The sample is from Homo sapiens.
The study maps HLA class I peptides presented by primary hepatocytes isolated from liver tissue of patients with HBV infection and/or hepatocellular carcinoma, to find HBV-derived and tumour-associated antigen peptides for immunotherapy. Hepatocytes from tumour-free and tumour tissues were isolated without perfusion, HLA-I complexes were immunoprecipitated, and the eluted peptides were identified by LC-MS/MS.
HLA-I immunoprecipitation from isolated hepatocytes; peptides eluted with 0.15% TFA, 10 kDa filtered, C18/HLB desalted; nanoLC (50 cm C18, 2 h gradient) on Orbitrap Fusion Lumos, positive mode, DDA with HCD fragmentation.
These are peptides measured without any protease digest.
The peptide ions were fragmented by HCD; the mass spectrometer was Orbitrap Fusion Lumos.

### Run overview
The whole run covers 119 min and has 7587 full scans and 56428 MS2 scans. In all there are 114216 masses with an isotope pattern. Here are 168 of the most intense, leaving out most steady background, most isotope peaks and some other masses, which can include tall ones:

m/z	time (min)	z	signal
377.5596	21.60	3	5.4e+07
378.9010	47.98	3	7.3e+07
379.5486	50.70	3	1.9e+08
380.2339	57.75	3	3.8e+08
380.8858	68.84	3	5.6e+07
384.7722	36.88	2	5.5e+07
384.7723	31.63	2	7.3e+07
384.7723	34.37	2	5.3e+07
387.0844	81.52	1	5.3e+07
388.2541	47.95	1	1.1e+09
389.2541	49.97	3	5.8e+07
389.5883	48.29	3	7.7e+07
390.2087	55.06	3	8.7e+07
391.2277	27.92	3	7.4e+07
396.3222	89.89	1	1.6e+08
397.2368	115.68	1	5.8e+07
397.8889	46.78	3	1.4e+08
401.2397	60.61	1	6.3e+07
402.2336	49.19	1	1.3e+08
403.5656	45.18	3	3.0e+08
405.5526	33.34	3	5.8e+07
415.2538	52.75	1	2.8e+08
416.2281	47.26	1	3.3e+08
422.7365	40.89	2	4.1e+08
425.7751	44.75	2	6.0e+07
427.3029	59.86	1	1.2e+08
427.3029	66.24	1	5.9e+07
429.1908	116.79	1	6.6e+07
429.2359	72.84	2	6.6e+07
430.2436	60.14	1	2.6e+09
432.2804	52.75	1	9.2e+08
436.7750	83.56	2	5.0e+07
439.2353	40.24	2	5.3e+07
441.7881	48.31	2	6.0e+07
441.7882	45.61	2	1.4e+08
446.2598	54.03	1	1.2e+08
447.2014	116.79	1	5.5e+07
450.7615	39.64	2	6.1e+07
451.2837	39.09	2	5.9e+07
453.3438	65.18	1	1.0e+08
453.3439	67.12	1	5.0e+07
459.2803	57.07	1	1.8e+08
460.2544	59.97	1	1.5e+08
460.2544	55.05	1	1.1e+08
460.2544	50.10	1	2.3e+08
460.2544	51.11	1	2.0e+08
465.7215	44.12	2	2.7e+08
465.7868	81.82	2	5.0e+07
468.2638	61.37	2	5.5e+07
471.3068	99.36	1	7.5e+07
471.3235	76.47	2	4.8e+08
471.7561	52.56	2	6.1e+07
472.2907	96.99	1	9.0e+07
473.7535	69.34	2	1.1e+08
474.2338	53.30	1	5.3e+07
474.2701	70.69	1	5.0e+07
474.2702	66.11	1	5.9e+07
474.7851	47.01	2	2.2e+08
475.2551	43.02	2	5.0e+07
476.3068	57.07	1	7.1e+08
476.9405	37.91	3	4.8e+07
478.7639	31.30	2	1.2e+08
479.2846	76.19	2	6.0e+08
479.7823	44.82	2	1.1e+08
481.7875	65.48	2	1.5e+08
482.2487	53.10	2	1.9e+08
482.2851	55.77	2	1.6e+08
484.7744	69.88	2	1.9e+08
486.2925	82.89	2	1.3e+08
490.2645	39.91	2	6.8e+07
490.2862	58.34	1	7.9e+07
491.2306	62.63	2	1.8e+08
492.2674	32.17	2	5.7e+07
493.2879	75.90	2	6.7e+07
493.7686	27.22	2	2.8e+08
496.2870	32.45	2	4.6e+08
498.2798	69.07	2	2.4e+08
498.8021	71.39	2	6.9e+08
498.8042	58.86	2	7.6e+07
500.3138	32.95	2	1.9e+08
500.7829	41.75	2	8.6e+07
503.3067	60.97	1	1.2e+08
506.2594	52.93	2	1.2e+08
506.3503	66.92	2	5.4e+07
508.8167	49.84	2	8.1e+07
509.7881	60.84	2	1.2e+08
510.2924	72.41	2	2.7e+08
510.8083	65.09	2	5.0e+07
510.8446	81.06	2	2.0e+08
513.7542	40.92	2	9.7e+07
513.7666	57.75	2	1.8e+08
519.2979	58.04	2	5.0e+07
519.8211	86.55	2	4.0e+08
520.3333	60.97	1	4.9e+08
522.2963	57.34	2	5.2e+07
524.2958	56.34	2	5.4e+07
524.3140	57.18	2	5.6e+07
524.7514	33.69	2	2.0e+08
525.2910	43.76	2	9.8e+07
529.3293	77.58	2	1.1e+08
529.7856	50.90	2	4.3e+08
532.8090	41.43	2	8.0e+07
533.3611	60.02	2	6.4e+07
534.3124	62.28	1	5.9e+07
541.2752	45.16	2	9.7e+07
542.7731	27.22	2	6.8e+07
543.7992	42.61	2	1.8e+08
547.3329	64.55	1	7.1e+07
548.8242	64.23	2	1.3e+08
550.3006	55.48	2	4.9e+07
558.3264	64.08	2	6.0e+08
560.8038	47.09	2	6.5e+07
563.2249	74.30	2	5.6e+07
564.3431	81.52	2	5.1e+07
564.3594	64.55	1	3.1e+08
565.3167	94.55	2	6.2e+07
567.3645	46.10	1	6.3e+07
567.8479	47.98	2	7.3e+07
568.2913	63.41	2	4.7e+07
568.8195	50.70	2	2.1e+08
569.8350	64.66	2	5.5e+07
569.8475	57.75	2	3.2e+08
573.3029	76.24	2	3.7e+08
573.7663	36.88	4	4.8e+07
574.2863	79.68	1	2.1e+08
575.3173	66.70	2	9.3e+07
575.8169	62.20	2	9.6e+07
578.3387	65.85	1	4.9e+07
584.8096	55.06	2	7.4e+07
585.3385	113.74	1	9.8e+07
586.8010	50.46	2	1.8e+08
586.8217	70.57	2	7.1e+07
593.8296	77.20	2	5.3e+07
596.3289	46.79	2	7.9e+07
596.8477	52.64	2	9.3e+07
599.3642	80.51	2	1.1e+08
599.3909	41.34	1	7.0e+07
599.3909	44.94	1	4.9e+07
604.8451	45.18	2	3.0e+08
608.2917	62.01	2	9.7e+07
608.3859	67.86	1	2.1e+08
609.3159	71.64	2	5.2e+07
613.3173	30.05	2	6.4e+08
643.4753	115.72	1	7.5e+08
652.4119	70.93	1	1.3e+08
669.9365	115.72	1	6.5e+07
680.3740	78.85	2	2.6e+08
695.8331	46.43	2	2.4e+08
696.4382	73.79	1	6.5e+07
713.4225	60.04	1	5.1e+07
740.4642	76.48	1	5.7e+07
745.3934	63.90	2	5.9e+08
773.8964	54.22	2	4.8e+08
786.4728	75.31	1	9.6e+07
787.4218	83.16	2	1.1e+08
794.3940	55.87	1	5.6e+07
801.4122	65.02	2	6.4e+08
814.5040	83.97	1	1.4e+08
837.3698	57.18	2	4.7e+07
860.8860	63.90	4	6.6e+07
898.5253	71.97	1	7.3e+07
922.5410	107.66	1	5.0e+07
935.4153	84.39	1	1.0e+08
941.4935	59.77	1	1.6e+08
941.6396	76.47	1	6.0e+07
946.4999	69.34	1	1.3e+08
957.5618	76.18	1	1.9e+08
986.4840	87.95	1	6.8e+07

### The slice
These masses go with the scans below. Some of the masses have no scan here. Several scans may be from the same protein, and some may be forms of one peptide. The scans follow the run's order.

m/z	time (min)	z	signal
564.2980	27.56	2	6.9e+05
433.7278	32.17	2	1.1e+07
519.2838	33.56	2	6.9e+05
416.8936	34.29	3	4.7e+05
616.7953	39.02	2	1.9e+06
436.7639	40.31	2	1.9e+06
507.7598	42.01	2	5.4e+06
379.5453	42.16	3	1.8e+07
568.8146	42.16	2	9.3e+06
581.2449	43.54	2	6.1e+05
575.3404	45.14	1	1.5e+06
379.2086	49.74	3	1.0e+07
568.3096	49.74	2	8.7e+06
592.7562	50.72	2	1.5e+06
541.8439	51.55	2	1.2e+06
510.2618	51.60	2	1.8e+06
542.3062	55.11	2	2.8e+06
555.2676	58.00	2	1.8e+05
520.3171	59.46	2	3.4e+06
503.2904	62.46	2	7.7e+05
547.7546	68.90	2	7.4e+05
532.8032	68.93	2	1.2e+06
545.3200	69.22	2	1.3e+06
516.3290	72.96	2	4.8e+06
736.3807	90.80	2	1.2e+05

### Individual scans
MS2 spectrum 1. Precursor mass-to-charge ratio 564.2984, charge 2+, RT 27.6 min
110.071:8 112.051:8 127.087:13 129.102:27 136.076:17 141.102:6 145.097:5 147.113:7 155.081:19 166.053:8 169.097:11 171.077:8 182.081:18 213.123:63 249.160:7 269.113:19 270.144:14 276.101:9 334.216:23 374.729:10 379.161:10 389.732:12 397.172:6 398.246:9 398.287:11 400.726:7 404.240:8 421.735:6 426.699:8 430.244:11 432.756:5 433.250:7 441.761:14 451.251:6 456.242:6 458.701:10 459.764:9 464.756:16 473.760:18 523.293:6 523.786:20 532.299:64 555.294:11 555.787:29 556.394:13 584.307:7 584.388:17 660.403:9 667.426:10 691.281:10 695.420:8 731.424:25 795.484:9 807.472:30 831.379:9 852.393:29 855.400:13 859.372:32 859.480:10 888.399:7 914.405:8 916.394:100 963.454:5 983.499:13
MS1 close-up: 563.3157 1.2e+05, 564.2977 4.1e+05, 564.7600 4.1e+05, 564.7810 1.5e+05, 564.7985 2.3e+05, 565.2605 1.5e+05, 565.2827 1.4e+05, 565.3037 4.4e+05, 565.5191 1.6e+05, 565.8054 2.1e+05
Match: RLKSVM[+15.9949]QSY
Confidence: 0.99
Source protein: Exocyst complex component 3-like protein (EXOC3L1, Q86VI1)
Ion assignments:
182.08 y1 +Y
269.11 y2 +S
397.17 y3 +Q
398.29 b3 +RLK
584.39 b5 +SV
731.42 b6 +M[+15.9949]
859.48 b7 +Q
430.24 b7^2
473.76 b8^2 +S
379.16 y3-18
667.43 b6-64
795.48 b7-64
421.74 b7-17^2
464.76 b8-18^2
556.39 a5
532.30 p-64^2
555.29 p-18^2
555.79 p-17^2
136.08 immonium Y

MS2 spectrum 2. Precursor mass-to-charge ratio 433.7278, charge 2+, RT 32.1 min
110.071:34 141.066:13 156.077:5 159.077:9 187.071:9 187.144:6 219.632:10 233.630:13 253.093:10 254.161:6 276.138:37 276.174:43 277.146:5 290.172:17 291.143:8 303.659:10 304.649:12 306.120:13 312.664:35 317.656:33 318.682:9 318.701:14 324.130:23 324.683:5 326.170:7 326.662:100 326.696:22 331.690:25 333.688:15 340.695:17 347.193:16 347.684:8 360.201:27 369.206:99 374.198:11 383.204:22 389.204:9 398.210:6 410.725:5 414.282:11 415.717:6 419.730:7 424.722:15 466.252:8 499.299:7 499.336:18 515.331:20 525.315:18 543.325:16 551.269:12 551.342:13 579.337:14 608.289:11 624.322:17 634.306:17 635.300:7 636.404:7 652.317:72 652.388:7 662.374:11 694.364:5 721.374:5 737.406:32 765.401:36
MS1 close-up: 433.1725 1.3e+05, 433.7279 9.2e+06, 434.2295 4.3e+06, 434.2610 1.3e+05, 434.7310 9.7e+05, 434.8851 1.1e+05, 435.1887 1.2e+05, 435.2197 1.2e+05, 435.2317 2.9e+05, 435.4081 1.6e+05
Match: DAHARTPV
Confidence: 0.70
Other contenders: something unlisted, probability 0.30
Source protein: Forkhead box protein P3 (FOXP3, Q9BZS1), if the peptide is right
Ion assignments:
543.33 y5
340.70 y6^2 +H
187.07 b2 +DA
324.13 b3 +H
551.27 b5 +AR
276.14 b5^2
652.32 b6 +T
326.66 b6^2
525.32 y5-18
662.37 y6-18
331.69 y6-18^2
306.12 b3-18
634.31 b6-18
317.66 b6-18^2
159.08 a2
624.32 a6
424.72 p-18^2
466.25 internal-HART
110.07 immonium H

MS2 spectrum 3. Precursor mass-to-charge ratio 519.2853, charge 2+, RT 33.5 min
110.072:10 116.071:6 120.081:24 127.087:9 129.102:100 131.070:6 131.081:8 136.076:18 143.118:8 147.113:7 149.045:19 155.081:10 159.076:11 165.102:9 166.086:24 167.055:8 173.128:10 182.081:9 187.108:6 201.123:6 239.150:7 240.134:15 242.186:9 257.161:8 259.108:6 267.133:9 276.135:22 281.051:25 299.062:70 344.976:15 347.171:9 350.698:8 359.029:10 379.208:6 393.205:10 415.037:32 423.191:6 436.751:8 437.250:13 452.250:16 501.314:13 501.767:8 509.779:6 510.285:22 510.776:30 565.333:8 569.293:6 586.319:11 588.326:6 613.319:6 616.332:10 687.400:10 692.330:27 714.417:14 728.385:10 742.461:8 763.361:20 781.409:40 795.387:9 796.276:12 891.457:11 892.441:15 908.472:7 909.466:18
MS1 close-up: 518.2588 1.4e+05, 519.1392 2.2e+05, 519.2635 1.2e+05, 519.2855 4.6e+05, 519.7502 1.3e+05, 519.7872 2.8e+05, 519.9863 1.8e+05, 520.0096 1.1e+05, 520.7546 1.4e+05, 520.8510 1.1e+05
Match: KQSELKGTF
Confidence: 0.99
Source protein: C-type lectin domain family 1 member B (CLEC1B, Q9P126)
Ion assignments:
166.09 y1 +F
267.13 y2 +T
452.25 y4 +KG
565.33 y5 +L
781.41 y7 +SE
909.47 y8 +Q
257.16 b2 +KQ
586.32 b5 +SEL
714.42 b6 +K
436.75 b8^2 +GT
891.46 y8-18
892.44 y8-17
239.15 b2-18
240.13 b2-17
569.29 b5-17
510.29 p-18^2
510.78 p-17^2
120.08 immonium F

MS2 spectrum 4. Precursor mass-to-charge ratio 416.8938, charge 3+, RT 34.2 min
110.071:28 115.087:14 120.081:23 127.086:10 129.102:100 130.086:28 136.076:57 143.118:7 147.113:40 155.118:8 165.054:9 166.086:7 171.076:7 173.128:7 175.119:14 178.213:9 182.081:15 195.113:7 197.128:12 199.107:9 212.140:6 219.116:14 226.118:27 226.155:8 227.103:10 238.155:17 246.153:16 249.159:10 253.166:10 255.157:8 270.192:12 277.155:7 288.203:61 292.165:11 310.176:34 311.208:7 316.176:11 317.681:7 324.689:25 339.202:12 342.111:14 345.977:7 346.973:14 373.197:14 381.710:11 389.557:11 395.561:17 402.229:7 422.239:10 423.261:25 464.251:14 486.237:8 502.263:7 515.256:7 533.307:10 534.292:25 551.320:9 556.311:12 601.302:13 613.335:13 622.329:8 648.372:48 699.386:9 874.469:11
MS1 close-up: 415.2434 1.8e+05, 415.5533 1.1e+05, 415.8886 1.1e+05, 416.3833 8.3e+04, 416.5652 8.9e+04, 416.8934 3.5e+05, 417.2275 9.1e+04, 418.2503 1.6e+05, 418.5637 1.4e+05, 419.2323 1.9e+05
Match: M[+15.9949]VKPEPQIYK
Confidence: 0.99
Source protein: Bifunctional epoxide hydrolase 2 (EPHX2, P34913)
Ion assignments:
147.11 y1 +K
310.18 y2 +Y
423.26 y3 +I
551.32 y4 +Q
648.37 y5 +P
324.69 y5^2
874.47 y7 +PE
601.30 b5
129.10 y1-18
130.09 y1-17
292.17 y2-18
533.31 y4-18
534.29 y4-17
316.18 y5-17^2
311.21 b3-64
219.12 a2
395.56 p-64^3
339.20 internal-PQI
502.26 internal-PQIY
136.08 immonium Y

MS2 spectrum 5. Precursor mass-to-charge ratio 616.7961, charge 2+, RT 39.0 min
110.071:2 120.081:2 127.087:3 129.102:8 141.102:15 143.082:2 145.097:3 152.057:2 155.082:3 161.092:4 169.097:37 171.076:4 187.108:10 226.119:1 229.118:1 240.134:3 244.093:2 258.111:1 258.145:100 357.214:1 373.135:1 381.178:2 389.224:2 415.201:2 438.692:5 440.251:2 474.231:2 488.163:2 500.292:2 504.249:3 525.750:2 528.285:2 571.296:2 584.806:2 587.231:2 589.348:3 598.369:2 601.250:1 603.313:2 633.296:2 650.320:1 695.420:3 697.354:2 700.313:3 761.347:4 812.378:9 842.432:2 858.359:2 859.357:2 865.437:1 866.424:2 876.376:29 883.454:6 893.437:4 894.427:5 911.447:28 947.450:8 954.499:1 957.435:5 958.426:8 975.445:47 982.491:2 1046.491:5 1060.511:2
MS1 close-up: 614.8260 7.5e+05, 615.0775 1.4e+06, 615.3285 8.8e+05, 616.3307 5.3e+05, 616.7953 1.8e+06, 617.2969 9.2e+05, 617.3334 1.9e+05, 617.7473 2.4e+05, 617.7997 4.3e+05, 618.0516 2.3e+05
Match: KM[+15.9949]LDEQDVPAA
Confidence: 0.98
Source protein: Ras-related protein Rab-20 (RAB20, Q9NX57)
Ion assignments:
161.09 y2 +AA
258.15 y3 +P
357.21 y4 +V
389.22 b3 +KM[+15.9949]L
504.25 b4 +D
633.30 b5 +E
761.35 b6 +Q
381.18 b6^2
876.38 b7 +D
438.69 b7^2
975.45 b8 +V
143.08 y2-18
240.13 y3-18
440.25 b4-64
697.35 b6-64
812.38 b7-64
858.36 b7-18
859.36 b7-17
911.45 b8-64
958.43 b8-17
947.45 a8
141.10 internal-PA-28
169.10 internal-PA
229.12 internal-LD
244.09 internal-QD
373.14 internal-DEQ
488.16 internal-DEQD

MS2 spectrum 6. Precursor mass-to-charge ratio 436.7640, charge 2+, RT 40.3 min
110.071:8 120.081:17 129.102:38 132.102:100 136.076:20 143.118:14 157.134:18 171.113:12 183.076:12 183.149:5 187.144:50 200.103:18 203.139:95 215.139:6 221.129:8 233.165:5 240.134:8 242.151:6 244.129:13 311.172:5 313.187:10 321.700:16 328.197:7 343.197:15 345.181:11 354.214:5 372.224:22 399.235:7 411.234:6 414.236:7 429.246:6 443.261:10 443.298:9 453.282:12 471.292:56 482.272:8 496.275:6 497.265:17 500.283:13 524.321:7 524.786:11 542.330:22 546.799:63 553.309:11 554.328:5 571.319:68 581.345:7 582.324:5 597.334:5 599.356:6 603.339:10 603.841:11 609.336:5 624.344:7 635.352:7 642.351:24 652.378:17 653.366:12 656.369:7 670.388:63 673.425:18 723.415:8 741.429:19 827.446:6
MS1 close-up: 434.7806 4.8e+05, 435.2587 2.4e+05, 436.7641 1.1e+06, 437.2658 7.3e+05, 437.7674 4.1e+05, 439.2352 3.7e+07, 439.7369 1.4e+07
Match: AQKTAAVAL
Confidence: 0.85
Other contenders: AQKTLQAL, probability 0.10
More than one peptide fits the precursor and some of the fragments.
Source protein: FHF complex subunit HOOK interacting protein 2A (FHIP2A, Q5W0V3)
Ion assignments for the first candidate:
132.10 y1 +L
203.14 y2 +A
673.43 y7
200.10 b2 +AQ
328.20 b3 +K
429.25 b4 +T
500.28 b5 +A
571.32 b6 +A
670.39 b7 +V
741.43 b8 +A
183.08 b2-17
311.17 b3-17
411.23 b4-18
482.27 b5-18
553.31 b6-18
652.38 b7-18
653.37 b7-17
723.42 b8-18
143.12 internal-AV-28
171.11 internal-AV
242.15 internal-AAV
244.13 internal-TAA
313.19 internal-AAVA
343.20 internal-TAAV
372.22 internal-KTAA

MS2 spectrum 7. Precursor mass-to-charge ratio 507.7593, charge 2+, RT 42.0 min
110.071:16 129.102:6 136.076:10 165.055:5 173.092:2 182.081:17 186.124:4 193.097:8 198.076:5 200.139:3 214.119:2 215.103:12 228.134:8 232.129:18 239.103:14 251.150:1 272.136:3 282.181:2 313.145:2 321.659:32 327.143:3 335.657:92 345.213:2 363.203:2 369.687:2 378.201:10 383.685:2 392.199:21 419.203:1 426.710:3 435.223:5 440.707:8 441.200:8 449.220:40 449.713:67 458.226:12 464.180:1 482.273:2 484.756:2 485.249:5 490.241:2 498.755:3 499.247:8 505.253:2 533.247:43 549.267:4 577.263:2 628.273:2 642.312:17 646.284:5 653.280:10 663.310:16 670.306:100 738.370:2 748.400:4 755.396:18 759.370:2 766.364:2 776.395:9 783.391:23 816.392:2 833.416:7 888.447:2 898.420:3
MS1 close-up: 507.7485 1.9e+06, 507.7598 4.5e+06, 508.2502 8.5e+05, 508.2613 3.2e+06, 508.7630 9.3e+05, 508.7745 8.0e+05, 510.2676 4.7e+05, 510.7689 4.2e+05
Match: RDFNHINV
Confidence: 0.99
Source protein: Large ribosomal subunit protein uL6 (RPL9, P32969)
Ion assignments:
232.13 y2 +NV
345.21 y3 +I
482.27 y4 +H
272.14 b2 +RD
419.20 b3 +F
533.25 b4 +N
670.31 b5 +H
335.66 b5^2
783.39 b6 +I
392.20 b6^2
449.22 b7^2 +N
214.12 y2-18
215.10 y2-17
653.28 b5-17
327.14 b5-17^2
766.36 b6-17
383.69 b6-17^2
440.71 b7-17^2
505.25 a4
642.31 a5
755.40 a6
498.76 p-18^2
499.25 p-17^2
228.13 internal-IN
251.15 internal-HI
110.07 immonium H
Likely co-fragmented peptide: KAYGENIGY, 2+, precursor 507.75. Ions: y1 182.08, b2 200.14, y2 239.10, b3 363.20, b5 549.27, b6 663.31, b7 776.40, b8 833.42

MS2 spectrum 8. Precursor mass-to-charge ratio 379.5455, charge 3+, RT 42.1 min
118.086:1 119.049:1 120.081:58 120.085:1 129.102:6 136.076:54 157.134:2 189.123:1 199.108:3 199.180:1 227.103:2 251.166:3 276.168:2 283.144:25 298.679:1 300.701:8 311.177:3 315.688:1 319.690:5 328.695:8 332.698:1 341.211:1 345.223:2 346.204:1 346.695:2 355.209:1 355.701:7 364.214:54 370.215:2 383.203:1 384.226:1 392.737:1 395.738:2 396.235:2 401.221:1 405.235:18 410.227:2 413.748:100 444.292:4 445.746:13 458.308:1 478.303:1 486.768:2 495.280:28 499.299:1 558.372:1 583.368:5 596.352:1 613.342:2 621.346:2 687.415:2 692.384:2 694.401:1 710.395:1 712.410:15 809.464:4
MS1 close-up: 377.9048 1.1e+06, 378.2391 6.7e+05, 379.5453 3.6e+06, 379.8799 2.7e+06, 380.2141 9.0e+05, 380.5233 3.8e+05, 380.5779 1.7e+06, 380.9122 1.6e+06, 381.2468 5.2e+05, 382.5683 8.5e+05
Match: FYPERVRAV
Confidence: 0.99
Source protein: Bifunctional epoxide hydrolase 2 (EPHX2, P34913)
Ion assignments:
118.09 y1 +V
189.12 y2 +A
345.22 y3 +R
444.29 y4 +V
300.70 y5^2 +R
413.75 y7^2 +PE
276.17 y7^3
495.28 y8^2 +Y
583.37 y5-17
712.41 y6-17
809.46 y7-17
405.24 y7-17^2
486.77 y8-17^2
283.14 a2
199.11 internal-PE-28
227.10 internal-PE
383.20 internal-PER
120.08 immonium F
136.08 immonium Y

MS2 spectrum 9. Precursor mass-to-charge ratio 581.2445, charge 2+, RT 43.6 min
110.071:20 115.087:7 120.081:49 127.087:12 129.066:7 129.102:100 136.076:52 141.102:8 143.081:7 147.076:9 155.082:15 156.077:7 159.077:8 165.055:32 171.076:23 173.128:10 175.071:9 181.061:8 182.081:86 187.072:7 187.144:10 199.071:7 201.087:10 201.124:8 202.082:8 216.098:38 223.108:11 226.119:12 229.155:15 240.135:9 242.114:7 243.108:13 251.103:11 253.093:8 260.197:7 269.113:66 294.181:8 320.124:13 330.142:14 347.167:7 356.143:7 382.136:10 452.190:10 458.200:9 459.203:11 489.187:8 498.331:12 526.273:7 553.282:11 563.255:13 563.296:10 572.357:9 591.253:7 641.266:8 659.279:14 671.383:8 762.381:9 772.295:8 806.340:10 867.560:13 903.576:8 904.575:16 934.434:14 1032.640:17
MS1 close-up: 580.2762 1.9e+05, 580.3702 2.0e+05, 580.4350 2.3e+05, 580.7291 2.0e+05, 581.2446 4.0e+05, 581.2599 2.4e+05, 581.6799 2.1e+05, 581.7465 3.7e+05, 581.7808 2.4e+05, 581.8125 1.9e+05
Match: SQNQSNFSSY
Confidence: 0.99
Source protein: Tight junction protein 1 (TJP1, Q07157)
Ion assignments:
182.08 y1 +Y
269.11 y2 +S
356.14 y3 +S
216.10 b2 +SQ
330.14 b3 +N
458.20 b4 +Q
659.28 b6 +SN
806.34 b7 +F
251.10 y2-18
199.07 b2-17
641.27 b6-18
120.08 immonium F
136.08 immonium Y

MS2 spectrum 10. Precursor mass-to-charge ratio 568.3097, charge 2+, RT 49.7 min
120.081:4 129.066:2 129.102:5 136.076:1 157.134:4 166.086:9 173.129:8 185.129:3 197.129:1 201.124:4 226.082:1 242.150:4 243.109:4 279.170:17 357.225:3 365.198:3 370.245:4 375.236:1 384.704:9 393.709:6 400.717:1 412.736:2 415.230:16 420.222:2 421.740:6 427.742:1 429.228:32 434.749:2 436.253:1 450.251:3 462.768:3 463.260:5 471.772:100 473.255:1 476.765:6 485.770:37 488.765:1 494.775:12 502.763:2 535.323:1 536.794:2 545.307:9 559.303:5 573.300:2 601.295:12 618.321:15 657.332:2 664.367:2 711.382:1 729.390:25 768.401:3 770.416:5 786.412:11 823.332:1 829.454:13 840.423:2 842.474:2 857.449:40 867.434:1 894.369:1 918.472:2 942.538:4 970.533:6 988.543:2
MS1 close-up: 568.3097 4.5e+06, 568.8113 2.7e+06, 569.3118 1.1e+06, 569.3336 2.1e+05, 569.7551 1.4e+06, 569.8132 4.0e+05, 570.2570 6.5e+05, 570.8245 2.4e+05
Match: SLRDEKGALF
Confidence: 0.99
Source protein: Acyl-coenzyme A thioesterase 1 (ACOT1, Q86TX2) (or a close relative)
Ion assignments:
166.09 y1 +F
279.17 y2 +L
535.32 y5 +KGA
664.37 y6 +E
201.12 b2 +SL
357.23 b3 +R
601.30 b5 +DE
729.39 b6 +K
365.20 b6^2
786.41 b7 +G
393.71 b7^2
857.45 b8 +A
429.23 b8^2
970.53 b9 +L
485.77 b9^2
918.47 y8-17
711.38 b6-18
768.40 b7-18
384.70 b7-18^2
840.42 b8-17
420.22 b8-18^2
476.77 b9-18^2
173.13 a2
573.30 a5
829.45 a8
942.54 a9
559.30 p-18^2
129.07 internal-GA
157.13 internal-AL-28
185.13 internal-AL
242.15 internal-GAL
370.25 internal-KGAL
120.08 immonium F

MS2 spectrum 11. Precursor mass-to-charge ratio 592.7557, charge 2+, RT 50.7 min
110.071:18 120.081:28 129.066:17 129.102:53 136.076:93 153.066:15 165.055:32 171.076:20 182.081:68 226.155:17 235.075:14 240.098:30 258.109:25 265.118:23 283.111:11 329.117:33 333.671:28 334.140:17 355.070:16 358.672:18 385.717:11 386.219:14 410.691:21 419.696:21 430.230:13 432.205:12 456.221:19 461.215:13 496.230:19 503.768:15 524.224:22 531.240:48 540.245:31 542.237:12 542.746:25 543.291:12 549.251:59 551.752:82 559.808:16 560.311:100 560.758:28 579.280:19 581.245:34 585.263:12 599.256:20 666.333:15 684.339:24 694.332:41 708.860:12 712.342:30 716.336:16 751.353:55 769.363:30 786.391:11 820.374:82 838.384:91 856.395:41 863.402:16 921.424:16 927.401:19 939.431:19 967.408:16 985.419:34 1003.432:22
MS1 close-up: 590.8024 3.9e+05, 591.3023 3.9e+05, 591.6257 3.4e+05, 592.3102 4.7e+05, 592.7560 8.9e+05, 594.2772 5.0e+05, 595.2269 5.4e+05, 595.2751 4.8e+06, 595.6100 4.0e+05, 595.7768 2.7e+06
Match: EQFHGLGSM[+15.9949]Y
Confidence: 0.99
Source protein: Ras-related protein Rab-20 (RAB20, Q9NX57)
Ion assignments:
182.08 y1 +Y
329.12 y2 +M[+15.9949]
927.40 y8
258.11 b2 +EQ
542.24 b4 +FH
599.26 b5 +G
712.34 b6 +L
769.36 b7 +G
856.40 b8 +S
1003.43 b9 +M[+15.9949]
265.12 y2-64
579.28 y6-64
716.34 y7-64
863.40 y8-64
240.10 b2-18
524.22 b4-18
581.25 b5-18
694.33 b6-18
751.35 b7-18
838.38 b8-18
419.70 b8-18^2
939.43 b9-64
985.42 b9-18
560.76 p-64^2
235.08 internal-SM[+15.9949]
110.07 immonium H
120.08 immonium F
136.08 immonium Y

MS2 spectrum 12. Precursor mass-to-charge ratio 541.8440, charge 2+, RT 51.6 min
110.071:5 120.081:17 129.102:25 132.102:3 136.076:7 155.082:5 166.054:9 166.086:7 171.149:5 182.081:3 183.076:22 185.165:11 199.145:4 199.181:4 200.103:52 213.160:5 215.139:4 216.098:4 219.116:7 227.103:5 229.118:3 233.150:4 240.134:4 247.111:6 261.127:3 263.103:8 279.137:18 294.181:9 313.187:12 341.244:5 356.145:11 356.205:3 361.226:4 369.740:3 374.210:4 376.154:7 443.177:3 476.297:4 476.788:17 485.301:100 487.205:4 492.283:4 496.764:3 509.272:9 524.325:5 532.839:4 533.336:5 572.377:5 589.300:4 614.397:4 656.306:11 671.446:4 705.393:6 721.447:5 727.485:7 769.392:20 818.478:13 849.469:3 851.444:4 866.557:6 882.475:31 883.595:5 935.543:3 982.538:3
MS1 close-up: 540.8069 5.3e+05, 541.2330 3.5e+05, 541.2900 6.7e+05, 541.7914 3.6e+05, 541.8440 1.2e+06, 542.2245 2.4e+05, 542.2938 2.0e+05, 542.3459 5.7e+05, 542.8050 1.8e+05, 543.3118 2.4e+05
Match: AQRILRVNL
Confidence: 0.99
Source protein: Coiled-coil domain-containing protein 71 (CCDC71, Q8IV32)
Ion assignments:
132.10 y1 +L
614.40 y5
727.49 y6 +I
883.60 y7 +R
200.10 b2 +AQ
356.21 b3 +R
369.74 b6^2 +ILR
476.30 b8^2 +VN
229.12 y2-17
866.56 y7-17
183.08 b2-17
721.45 b6-17
361.23 b6-17^2
532.84 p-18^2
533.34 p-17^2

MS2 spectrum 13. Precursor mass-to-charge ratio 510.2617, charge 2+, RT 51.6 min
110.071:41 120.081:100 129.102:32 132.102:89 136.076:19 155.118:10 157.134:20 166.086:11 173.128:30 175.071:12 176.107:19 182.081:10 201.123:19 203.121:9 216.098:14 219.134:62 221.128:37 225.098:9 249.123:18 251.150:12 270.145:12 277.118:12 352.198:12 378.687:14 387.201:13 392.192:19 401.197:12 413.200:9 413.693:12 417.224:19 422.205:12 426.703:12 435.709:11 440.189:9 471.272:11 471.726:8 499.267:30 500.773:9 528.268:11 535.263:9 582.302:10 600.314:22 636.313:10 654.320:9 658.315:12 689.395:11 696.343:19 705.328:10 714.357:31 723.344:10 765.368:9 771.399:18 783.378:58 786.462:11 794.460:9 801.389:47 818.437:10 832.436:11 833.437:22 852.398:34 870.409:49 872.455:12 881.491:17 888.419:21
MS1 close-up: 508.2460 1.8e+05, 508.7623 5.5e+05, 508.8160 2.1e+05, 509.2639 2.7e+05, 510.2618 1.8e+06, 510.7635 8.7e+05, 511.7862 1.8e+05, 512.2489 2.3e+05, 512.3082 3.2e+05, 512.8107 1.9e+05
Match: FTIHTNSSL
Confidence: 0.99
Source protein: Retinoid-binding protein 7 (RBP7, Q96R05)
Ion assignments:
132.10 y1 +L
219.13 y2 +S
658.32 y6
771.40 y7 +I
872.46 y8 +T
249.12 b2 +FT
499.27 b4 +IH
600.31 b5 +T
714.36 b6 +N
801.39 b7 +S
401.20 b7^2
888.42 b8 +S
201.12 y2-18
582.30 b5-18
696.34 b6-18
783.38 b7-18
392.19 b7-18^2
870.41 b8-18
435.71 b8-18^2
221.13 a2
471.27 a4
175.07 internal-SS
216.10 internal-TN
251.15 internal-IH
352.20 internal-TIH
440.19 internal-HTNS
110.07 immonium H
120.08 immonium F

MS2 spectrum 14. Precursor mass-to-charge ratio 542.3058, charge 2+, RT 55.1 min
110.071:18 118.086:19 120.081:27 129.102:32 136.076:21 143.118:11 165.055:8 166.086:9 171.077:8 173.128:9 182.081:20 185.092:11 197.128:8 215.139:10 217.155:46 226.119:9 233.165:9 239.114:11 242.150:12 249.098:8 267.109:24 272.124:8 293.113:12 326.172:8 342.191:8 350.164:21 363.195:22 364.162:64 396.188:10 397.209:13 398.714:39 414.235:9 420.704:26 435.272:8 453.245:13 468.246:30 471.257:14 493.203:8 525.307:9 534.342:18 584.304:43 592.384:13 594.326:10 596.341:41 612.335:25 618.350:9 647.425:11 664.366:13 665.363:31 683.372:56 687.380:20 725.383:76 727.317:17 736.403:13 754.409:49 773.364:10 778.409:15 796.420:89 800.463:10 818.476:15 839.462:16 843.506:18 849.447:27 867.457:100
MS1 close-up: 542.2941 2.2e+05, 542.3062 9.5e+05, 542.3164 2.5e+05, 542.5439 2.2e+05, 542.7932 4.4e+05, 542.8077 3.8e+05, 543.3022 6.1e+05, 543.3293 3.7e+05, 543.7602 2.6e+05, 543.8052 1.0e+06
Match: [+42.0106]-AASKPVEAAVV
Confidence: 0.99
Source protein: Mitochondrial import receptor subunit TOM70 (TOMM70, O94826)
Ion assignments:
118.09 y1 +V
217.16 y2 +V
185.09 b2 +[+42.0106]-AA
272.12 b3 +S
596.34 b6 +KPV
725.38 b7 +E
363.20 b7^2
796.42 b8 +A
398.71 b8^2
867.46 b9 +A
778.41 b8-18
849.45 b9-18
839.46 a9
242.15 internal-AAV
326.17 internal-PVE
397.21 internal-PVEA
468.25 internal-PVEAA
Likely co-fragmented peptide: HEPEPHILL, 2+, precursor 542.79. Ions: b2 267.11, b3 364.16, b4 493.20, y5 592.38, b6 727.32, y7 818.48

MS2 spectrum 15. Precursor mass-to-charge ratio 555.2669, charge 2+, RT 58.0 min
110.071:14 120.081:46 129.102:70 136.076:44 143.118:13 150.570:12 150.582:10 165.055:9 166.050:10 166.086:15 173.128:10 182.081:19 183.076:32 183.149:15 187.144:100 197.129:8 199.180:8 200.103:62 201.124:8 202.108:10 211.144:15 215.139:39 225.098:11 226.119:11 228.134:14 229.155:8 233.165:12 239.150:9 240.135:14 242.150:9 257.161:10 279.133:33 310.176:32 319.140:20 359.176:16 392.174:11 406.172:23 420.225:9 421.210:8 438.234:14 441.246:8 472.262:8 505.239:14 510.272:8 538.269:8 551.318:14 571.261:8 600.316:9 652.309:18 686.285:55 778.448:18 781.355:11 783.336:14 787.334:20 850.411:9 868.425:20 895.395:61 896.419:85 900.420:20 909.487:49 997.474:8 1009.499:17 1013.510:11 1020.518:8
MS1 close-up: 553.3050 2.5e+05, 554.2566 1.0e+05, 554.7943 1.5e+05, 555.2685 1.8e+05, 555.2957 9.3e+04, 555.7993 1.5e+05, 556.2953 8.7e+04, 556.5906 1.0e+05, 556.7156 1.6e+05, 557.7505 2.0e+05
Match: TLNEFVSHY
Confidence: 0.99
Source protein: Tyrosine-protein kinase FRK (FRK, P42685)
Ion assignments:
182.08 y1 +Y
319.14 y2 +H
406.17 y3 +S
505.24 y4 +V
652.31 y5 +F
781.36 y6 +E
895.40 y7 +N
215.14 b2 +TL
197.13 b2-18
187.14 a2
110.07 immonium H
120.08 immonium F
136.08 immonium Y

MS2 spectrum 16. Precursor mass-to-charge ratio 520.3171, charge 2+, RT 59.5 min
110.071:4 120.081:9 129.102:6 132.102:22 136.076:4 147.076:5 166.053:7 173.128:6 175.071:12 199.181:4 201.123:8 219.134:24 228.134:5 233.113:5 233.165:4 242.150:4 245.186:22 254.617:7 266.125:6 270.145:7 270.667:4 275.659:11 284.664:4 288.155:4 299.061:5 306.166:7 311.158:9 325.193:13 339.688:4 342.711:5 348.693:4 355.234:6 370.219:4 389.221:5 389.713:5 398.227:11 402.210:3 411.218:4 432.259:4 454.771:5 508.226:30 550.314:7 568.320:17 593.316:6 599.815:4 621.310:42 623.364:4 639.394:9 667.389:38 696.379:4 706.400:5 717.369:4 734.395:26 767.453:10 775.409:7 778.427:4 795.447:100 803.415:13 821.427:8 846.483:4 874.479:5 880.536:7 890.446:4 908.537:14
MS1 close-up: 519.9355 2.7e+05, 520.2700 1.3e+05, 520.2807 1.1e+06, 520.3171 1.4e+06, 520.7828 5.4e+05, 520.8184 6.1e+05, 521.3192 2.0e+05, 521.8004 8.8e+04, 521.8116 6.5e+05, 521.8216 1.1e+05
Match: VRNPTVQLL
Confidence: 0.99
Source protein: Exocyst complex component 3-like protein (EXOC3L1, Q86VI1)
Ion assignments:
132.10 y1 +L
245.19 y2 +L
370.22 b3 +VRN
568.32 b5 +PT
284.66 b5^2
667.39 b6 +V
795.45 b7 +Q
398.23 b7^2
908.54 b8 +L
454.77 b8^2
355.23 y3-18
550.31 b5-18
275.66 b5-18^2
325.19 b6-18^2
778.43 b7-17
389.22 b7-18^2
389.71 b7-17^2
639.39 a6
767.45 a7
880.54 a8
173.13 internal-TV-28
201.12 internal-TV
228.13 internal-VQ
242.15 internal-QL
Likely co-fragmented peptide: HQNQLLSSL, 2+, precursor 520.28. Ions: y2 219.13, b2 266.13, y3 306.17, b4 508.23, b5 621.31, b6 734.40, b7 821.43

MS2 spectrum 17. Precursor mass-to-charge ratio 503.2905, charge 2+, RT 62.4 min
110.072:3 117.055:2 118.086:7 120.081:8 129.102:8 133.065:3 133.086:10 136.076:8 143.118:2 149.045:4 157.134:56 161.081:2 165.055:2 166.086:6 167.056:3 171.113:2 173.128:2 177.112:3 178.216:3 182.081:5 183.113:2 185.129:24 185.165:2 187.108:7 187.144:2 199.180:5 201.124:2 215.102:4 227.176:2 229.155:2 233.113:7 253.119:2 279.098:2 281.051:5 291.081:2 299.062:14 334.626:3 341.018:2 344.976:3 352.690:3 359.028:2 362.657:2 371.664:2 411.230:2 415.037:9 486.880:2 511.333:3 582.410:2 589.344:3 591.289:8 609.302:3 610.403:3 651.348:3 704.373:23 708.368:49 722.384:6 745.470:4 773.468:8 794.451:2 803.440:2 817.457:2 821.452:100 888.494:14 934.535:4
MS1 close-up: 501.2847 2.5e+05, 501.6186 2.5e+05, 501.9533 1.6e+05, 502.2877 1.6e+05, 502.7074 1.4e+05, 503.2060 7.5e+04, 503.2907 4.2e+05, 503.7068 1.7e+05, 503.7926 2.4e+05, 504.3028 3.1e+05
Match: ALLGRVYDV
Confidence: 0.98
Source protein: Neuferricin (CYB5D2, Q8WUJ1)
Ion assignments:
118.09 y1 +V
233.11 y2 +D
651.35 y5 +RVY
708.37 y6 +G
821.45 y7 +L
411.23 y7^2
934.54 y8 +L
185.13 b2 +AL
511.33 b5 +LGR
610.40 b6 +V
773.47 b7 +Y
888.49 b8 +D
215.10 y2-18
803.44 y7-18
157.13 a2
582.41 a6
745.47 a7
143.12 internal-LG-28
171.11 internal-LG
199.18 internal-LL-28
227.18 internal-LL
279.10 internal-YD
136.08 immonium Y

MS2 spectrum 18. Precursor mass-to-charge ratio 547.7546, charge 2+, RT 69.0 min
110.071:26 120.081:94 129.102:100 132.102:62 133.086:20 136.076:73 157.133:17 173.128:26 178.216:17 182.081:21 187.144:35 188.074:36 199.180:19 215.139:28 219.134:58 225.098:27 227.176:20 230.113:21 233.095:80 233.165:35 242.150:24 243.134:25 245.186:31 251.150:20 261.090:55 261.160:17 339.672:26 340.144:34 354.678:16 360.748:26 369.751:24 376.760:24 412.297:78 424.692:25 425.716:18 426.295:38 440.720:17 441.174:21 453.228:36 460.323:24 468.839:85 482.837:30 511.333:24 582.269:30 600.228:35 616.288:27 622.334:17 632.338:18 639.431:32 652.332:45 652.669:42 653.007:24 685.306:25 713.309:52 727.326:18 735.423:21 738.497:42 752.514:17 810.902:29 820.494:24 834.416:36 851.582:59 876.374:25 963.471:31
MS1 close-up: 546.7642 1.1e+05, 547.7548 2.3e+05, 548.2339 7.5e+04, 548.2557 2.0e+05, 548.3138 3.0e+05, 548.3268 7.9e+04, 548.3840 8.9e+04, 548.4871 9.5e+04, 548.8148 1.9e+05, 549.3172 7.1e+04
Match: MEMAHLYSL
Confidence: 0.99
Source protein: Mitochondrial import receptor subunit TOM70 (TOMM70, O94826)
Ion assignments:
132.10 y1 +L
219.13 y2 +S
632.34 y5 +HLY
834.42 y7 +MA
261.09 b2 +ME
600.23 b5 +MAH
713.31 b6 +L
876.37 b7 +Y
233.10 a2
340.14 internal-MAH
453.23 internal-MAHL
110.07 immonium H
136.08 immonium Y

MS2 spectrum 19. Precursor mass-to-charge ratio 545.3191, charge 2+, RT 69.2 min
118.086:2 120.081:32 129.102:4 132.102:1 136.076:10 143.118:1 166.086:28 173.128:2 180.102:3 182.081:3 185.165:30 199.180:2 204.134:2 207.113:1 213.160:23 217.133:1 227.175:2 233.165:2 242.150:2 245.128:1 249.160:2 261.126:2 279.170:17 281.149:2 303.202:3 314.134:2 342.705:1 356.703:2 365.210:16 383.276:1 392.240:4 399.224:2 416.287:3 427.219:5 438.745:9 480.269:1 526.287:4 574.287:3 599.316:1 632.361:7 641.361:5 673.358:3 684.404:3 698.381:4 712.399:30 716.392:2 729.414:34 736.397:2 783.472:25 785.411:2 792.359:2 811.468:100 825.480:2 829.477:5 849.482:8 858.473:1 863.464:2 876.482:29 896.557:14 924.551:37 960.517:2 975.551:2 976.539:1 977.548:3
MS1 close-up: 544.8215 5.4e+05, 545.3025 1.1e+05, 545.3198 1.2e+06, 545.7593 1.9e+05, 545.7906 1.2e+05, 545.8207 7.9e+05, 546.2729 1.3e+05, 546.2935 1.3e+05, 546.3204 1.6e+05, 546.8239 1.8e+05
Match: IIREEAVLF
Confidence: 0.99
Source protein: Tight junction protein 1 (TJP1, Q07157)
Ion assignments:
166.09 y1 +F
279.17 y2 +L
863.46 y7
976.54 y8 +I
227.18 b2 +II
383.28 b3 +R
641.36 b5 +EE
712.40 b6 +A
356.70 b6^2
811.47 b7 +V
924.55 b8 +L
199.18 a2
684.40 a6
783.47 a7
896.56 a8
120.08 immonium F
Likely co-fragmented peptide: LVFPSEIVGK, 2+, precursor 544.82. Ions: y2 204.13, b2 213.16, y3 303.20, y4 416.29, y6 632.36, b6 673.36, y7 729.41, y8 876.48, y9 975.55

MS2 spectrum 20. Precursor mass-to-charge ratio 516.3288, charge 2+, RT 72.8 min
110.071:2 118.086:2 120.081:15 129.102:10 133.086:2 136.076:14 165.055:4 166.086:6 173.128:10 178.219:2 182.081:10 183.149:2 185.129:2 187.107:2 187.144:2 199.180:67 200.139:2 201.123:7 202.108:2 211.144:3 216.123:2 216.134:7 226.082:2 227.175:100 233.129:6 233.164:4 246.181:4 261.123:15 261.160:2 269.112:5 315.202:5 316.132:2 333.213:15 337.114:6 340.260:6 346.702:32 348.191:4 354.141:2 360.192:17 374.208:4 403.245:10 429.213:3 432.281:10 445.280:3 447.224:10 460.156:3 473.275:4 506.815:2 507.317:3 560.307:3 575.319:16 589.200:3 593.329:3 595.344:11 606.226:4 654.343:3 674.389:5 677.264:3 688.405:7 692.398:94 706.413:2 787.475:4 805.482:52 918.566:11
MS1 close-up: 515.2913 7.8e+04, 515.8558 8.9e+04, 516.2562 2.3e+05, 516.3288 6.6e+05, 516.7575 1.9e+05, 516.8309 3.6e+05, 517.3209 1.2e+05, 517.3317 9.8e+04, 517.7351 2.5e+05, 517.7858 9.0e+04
Match: ILLPYVSKV
Confidence: 0.99
Source protein: Endosomal/lysosomal proton channel TMEM175 (TMEM175, Q9BSA9)
Ion assignments:
118.09 y1 +V
246.18 y2 +K
333.21 y3 +S
432.28 y4 +V
595.34 y5 +Y
692.40 y6 +P
346.70 y6^2
805.48 y7 +L
403.25 y7^2
918.57 y8 +L
227.18 b2 +IL
340.26 b3 +L
315.20 y3-18
674.39 y6-18
787.48 y7-18
199.18 a2
183.15 internal-LP-28
187.11 internal-VS
211.14 internal-LP
216.13 internal-SK
233.13 internal-PY-28
261.12 internal-PY
360.19 internal-PYV
374.21 internal-LPY
447.22 internal-PYVS
473.28 internal-LPYV
575.32 internal-PYVSK
136.08 immonium Y

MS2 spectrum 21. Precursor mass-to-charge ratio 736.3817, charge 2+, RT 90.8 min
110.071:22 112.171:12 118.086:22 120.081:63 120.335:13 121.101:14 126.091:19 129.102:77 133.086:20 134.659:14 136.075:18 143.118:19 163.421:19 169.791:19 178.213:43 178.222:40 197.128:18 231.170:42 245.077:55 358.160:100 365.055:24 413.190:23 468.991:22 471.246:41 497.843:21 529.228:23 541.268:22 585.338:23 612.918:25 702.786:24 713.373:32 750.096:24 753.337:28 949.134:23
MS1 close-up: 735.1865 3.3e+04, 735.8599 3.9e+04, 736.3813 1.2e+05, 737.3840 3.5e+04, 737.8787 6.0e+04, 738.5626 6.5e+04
Match: DELILEGNDIELV
Confidence: 0.99
Source protein: Large ribosomal subunit protein uL6 (RPL9, P32969)
Ion assignments:
118.09 y1 +V
231.17 y2 +L
245.08 b2 +DE
358.16 b3 +L
471.25 b4 +I
713.37 b6 +LE

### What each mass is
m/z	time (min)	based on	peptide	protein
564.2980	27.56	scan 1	RLKSVM[+15.9949]QSY	EXOC3L1
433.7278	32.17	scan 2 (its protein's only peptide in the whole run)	DAHARTPV (uncertain)	FOXP3, if the peptide is right (rests on one peptide)
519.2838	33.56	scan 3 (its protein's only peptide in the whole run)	KQSELKGTF	CLEC1B (rests on one peptide)
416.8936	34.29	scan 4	M[+15.9949]VKPEPQIYK	EPHX2
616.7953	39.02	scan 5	KM[+15.9949]LDEQDVPAA	RAB20
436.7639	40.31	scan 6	AQKTAAVAL	FHIP2A
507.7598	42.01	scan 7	RDFNHINV	RPL9
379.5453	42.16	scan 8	FYPERVRAV	EPHX2
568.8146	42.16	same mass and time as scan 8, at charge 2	FYPERVRAV	EPHX2
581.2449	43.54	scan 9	SQNQSNFSSY	TJP1
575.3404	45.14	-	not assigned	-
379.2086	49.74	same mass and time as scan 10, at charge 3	SLRDEKGALF	ACOT1 (or a close relative)
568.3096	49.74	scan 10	SLRDEKGALF	ACOT1 (or a close relative)
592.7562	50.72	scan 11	EQFHGLGSM[+15.9949]Y	RAB20
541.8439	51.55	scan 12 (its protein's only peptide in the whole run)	AQRILRVNL	CCDC71 (rests on one peptide)
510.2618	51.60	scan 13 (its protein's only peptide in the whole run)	FTIHTNSSL	RBP7 (rests on one peptide)
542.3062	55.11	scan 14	[+42.0106]-AASKPVEAAVV	TOMM70
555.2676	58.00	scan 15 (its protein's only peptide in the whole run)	TLNEFVSHY	FRK (rests on one peptide)
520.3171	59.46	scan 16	VRNPTVQLL	EXOC3L1
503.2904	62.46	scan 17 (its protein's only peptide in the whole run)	ALLGRVYDV	CYB5D2 (rests on one peptide)
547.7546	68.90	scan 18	MEMAHLYSL	TOMM70
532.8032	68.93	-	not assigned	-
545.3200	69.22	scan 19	IIREEAVLF	TJP1
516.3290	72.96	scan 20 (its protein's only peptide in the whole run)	ILLPYVSKV	TMEM175 (rests on one peptide)
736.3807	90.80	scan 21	DELILEGNDIELV	RPL9

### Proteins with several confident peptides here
- Scans 1 and 16: 2 peptides of Exocyst complex component 3-like protein (EXOC3L1, Q86VI1). These scans cover residues 67-75 and 577-585 of its 746 residues.
- Scans 4 and 8: 2 peptides of Bifunctional epoxide hydrolase 2 (EPHX2, P34913). These scans cover residues 158-167 and 347-355 of its 555 residues.
- Scans 5 and 11: 2 peptides of Ras-related protein Rab-20 (RAB20, Q9NX57). These scans cover residues 60-69 and 165-175 of its 234 residues.
- Scans 7 and 21: 2 peptides of Large ribosomal subunit protein uL6 (RPL9, P32969). These scans cover residues 36-43 and 142-154 of its 192 residues.
- Scans 9 and 19: 2 peptides of Tight junction protein 1 (TJP1, Q07157). These scans cover residues 478-486 and 1389-1398 of its 1748 residues.
- Scans 14 and 18: 2 peptides of Mitochondrial import receptor subunit TOM70 (TOMM70, O94826). These scans cover residues 2-12 and 579-587 of its 608 residues.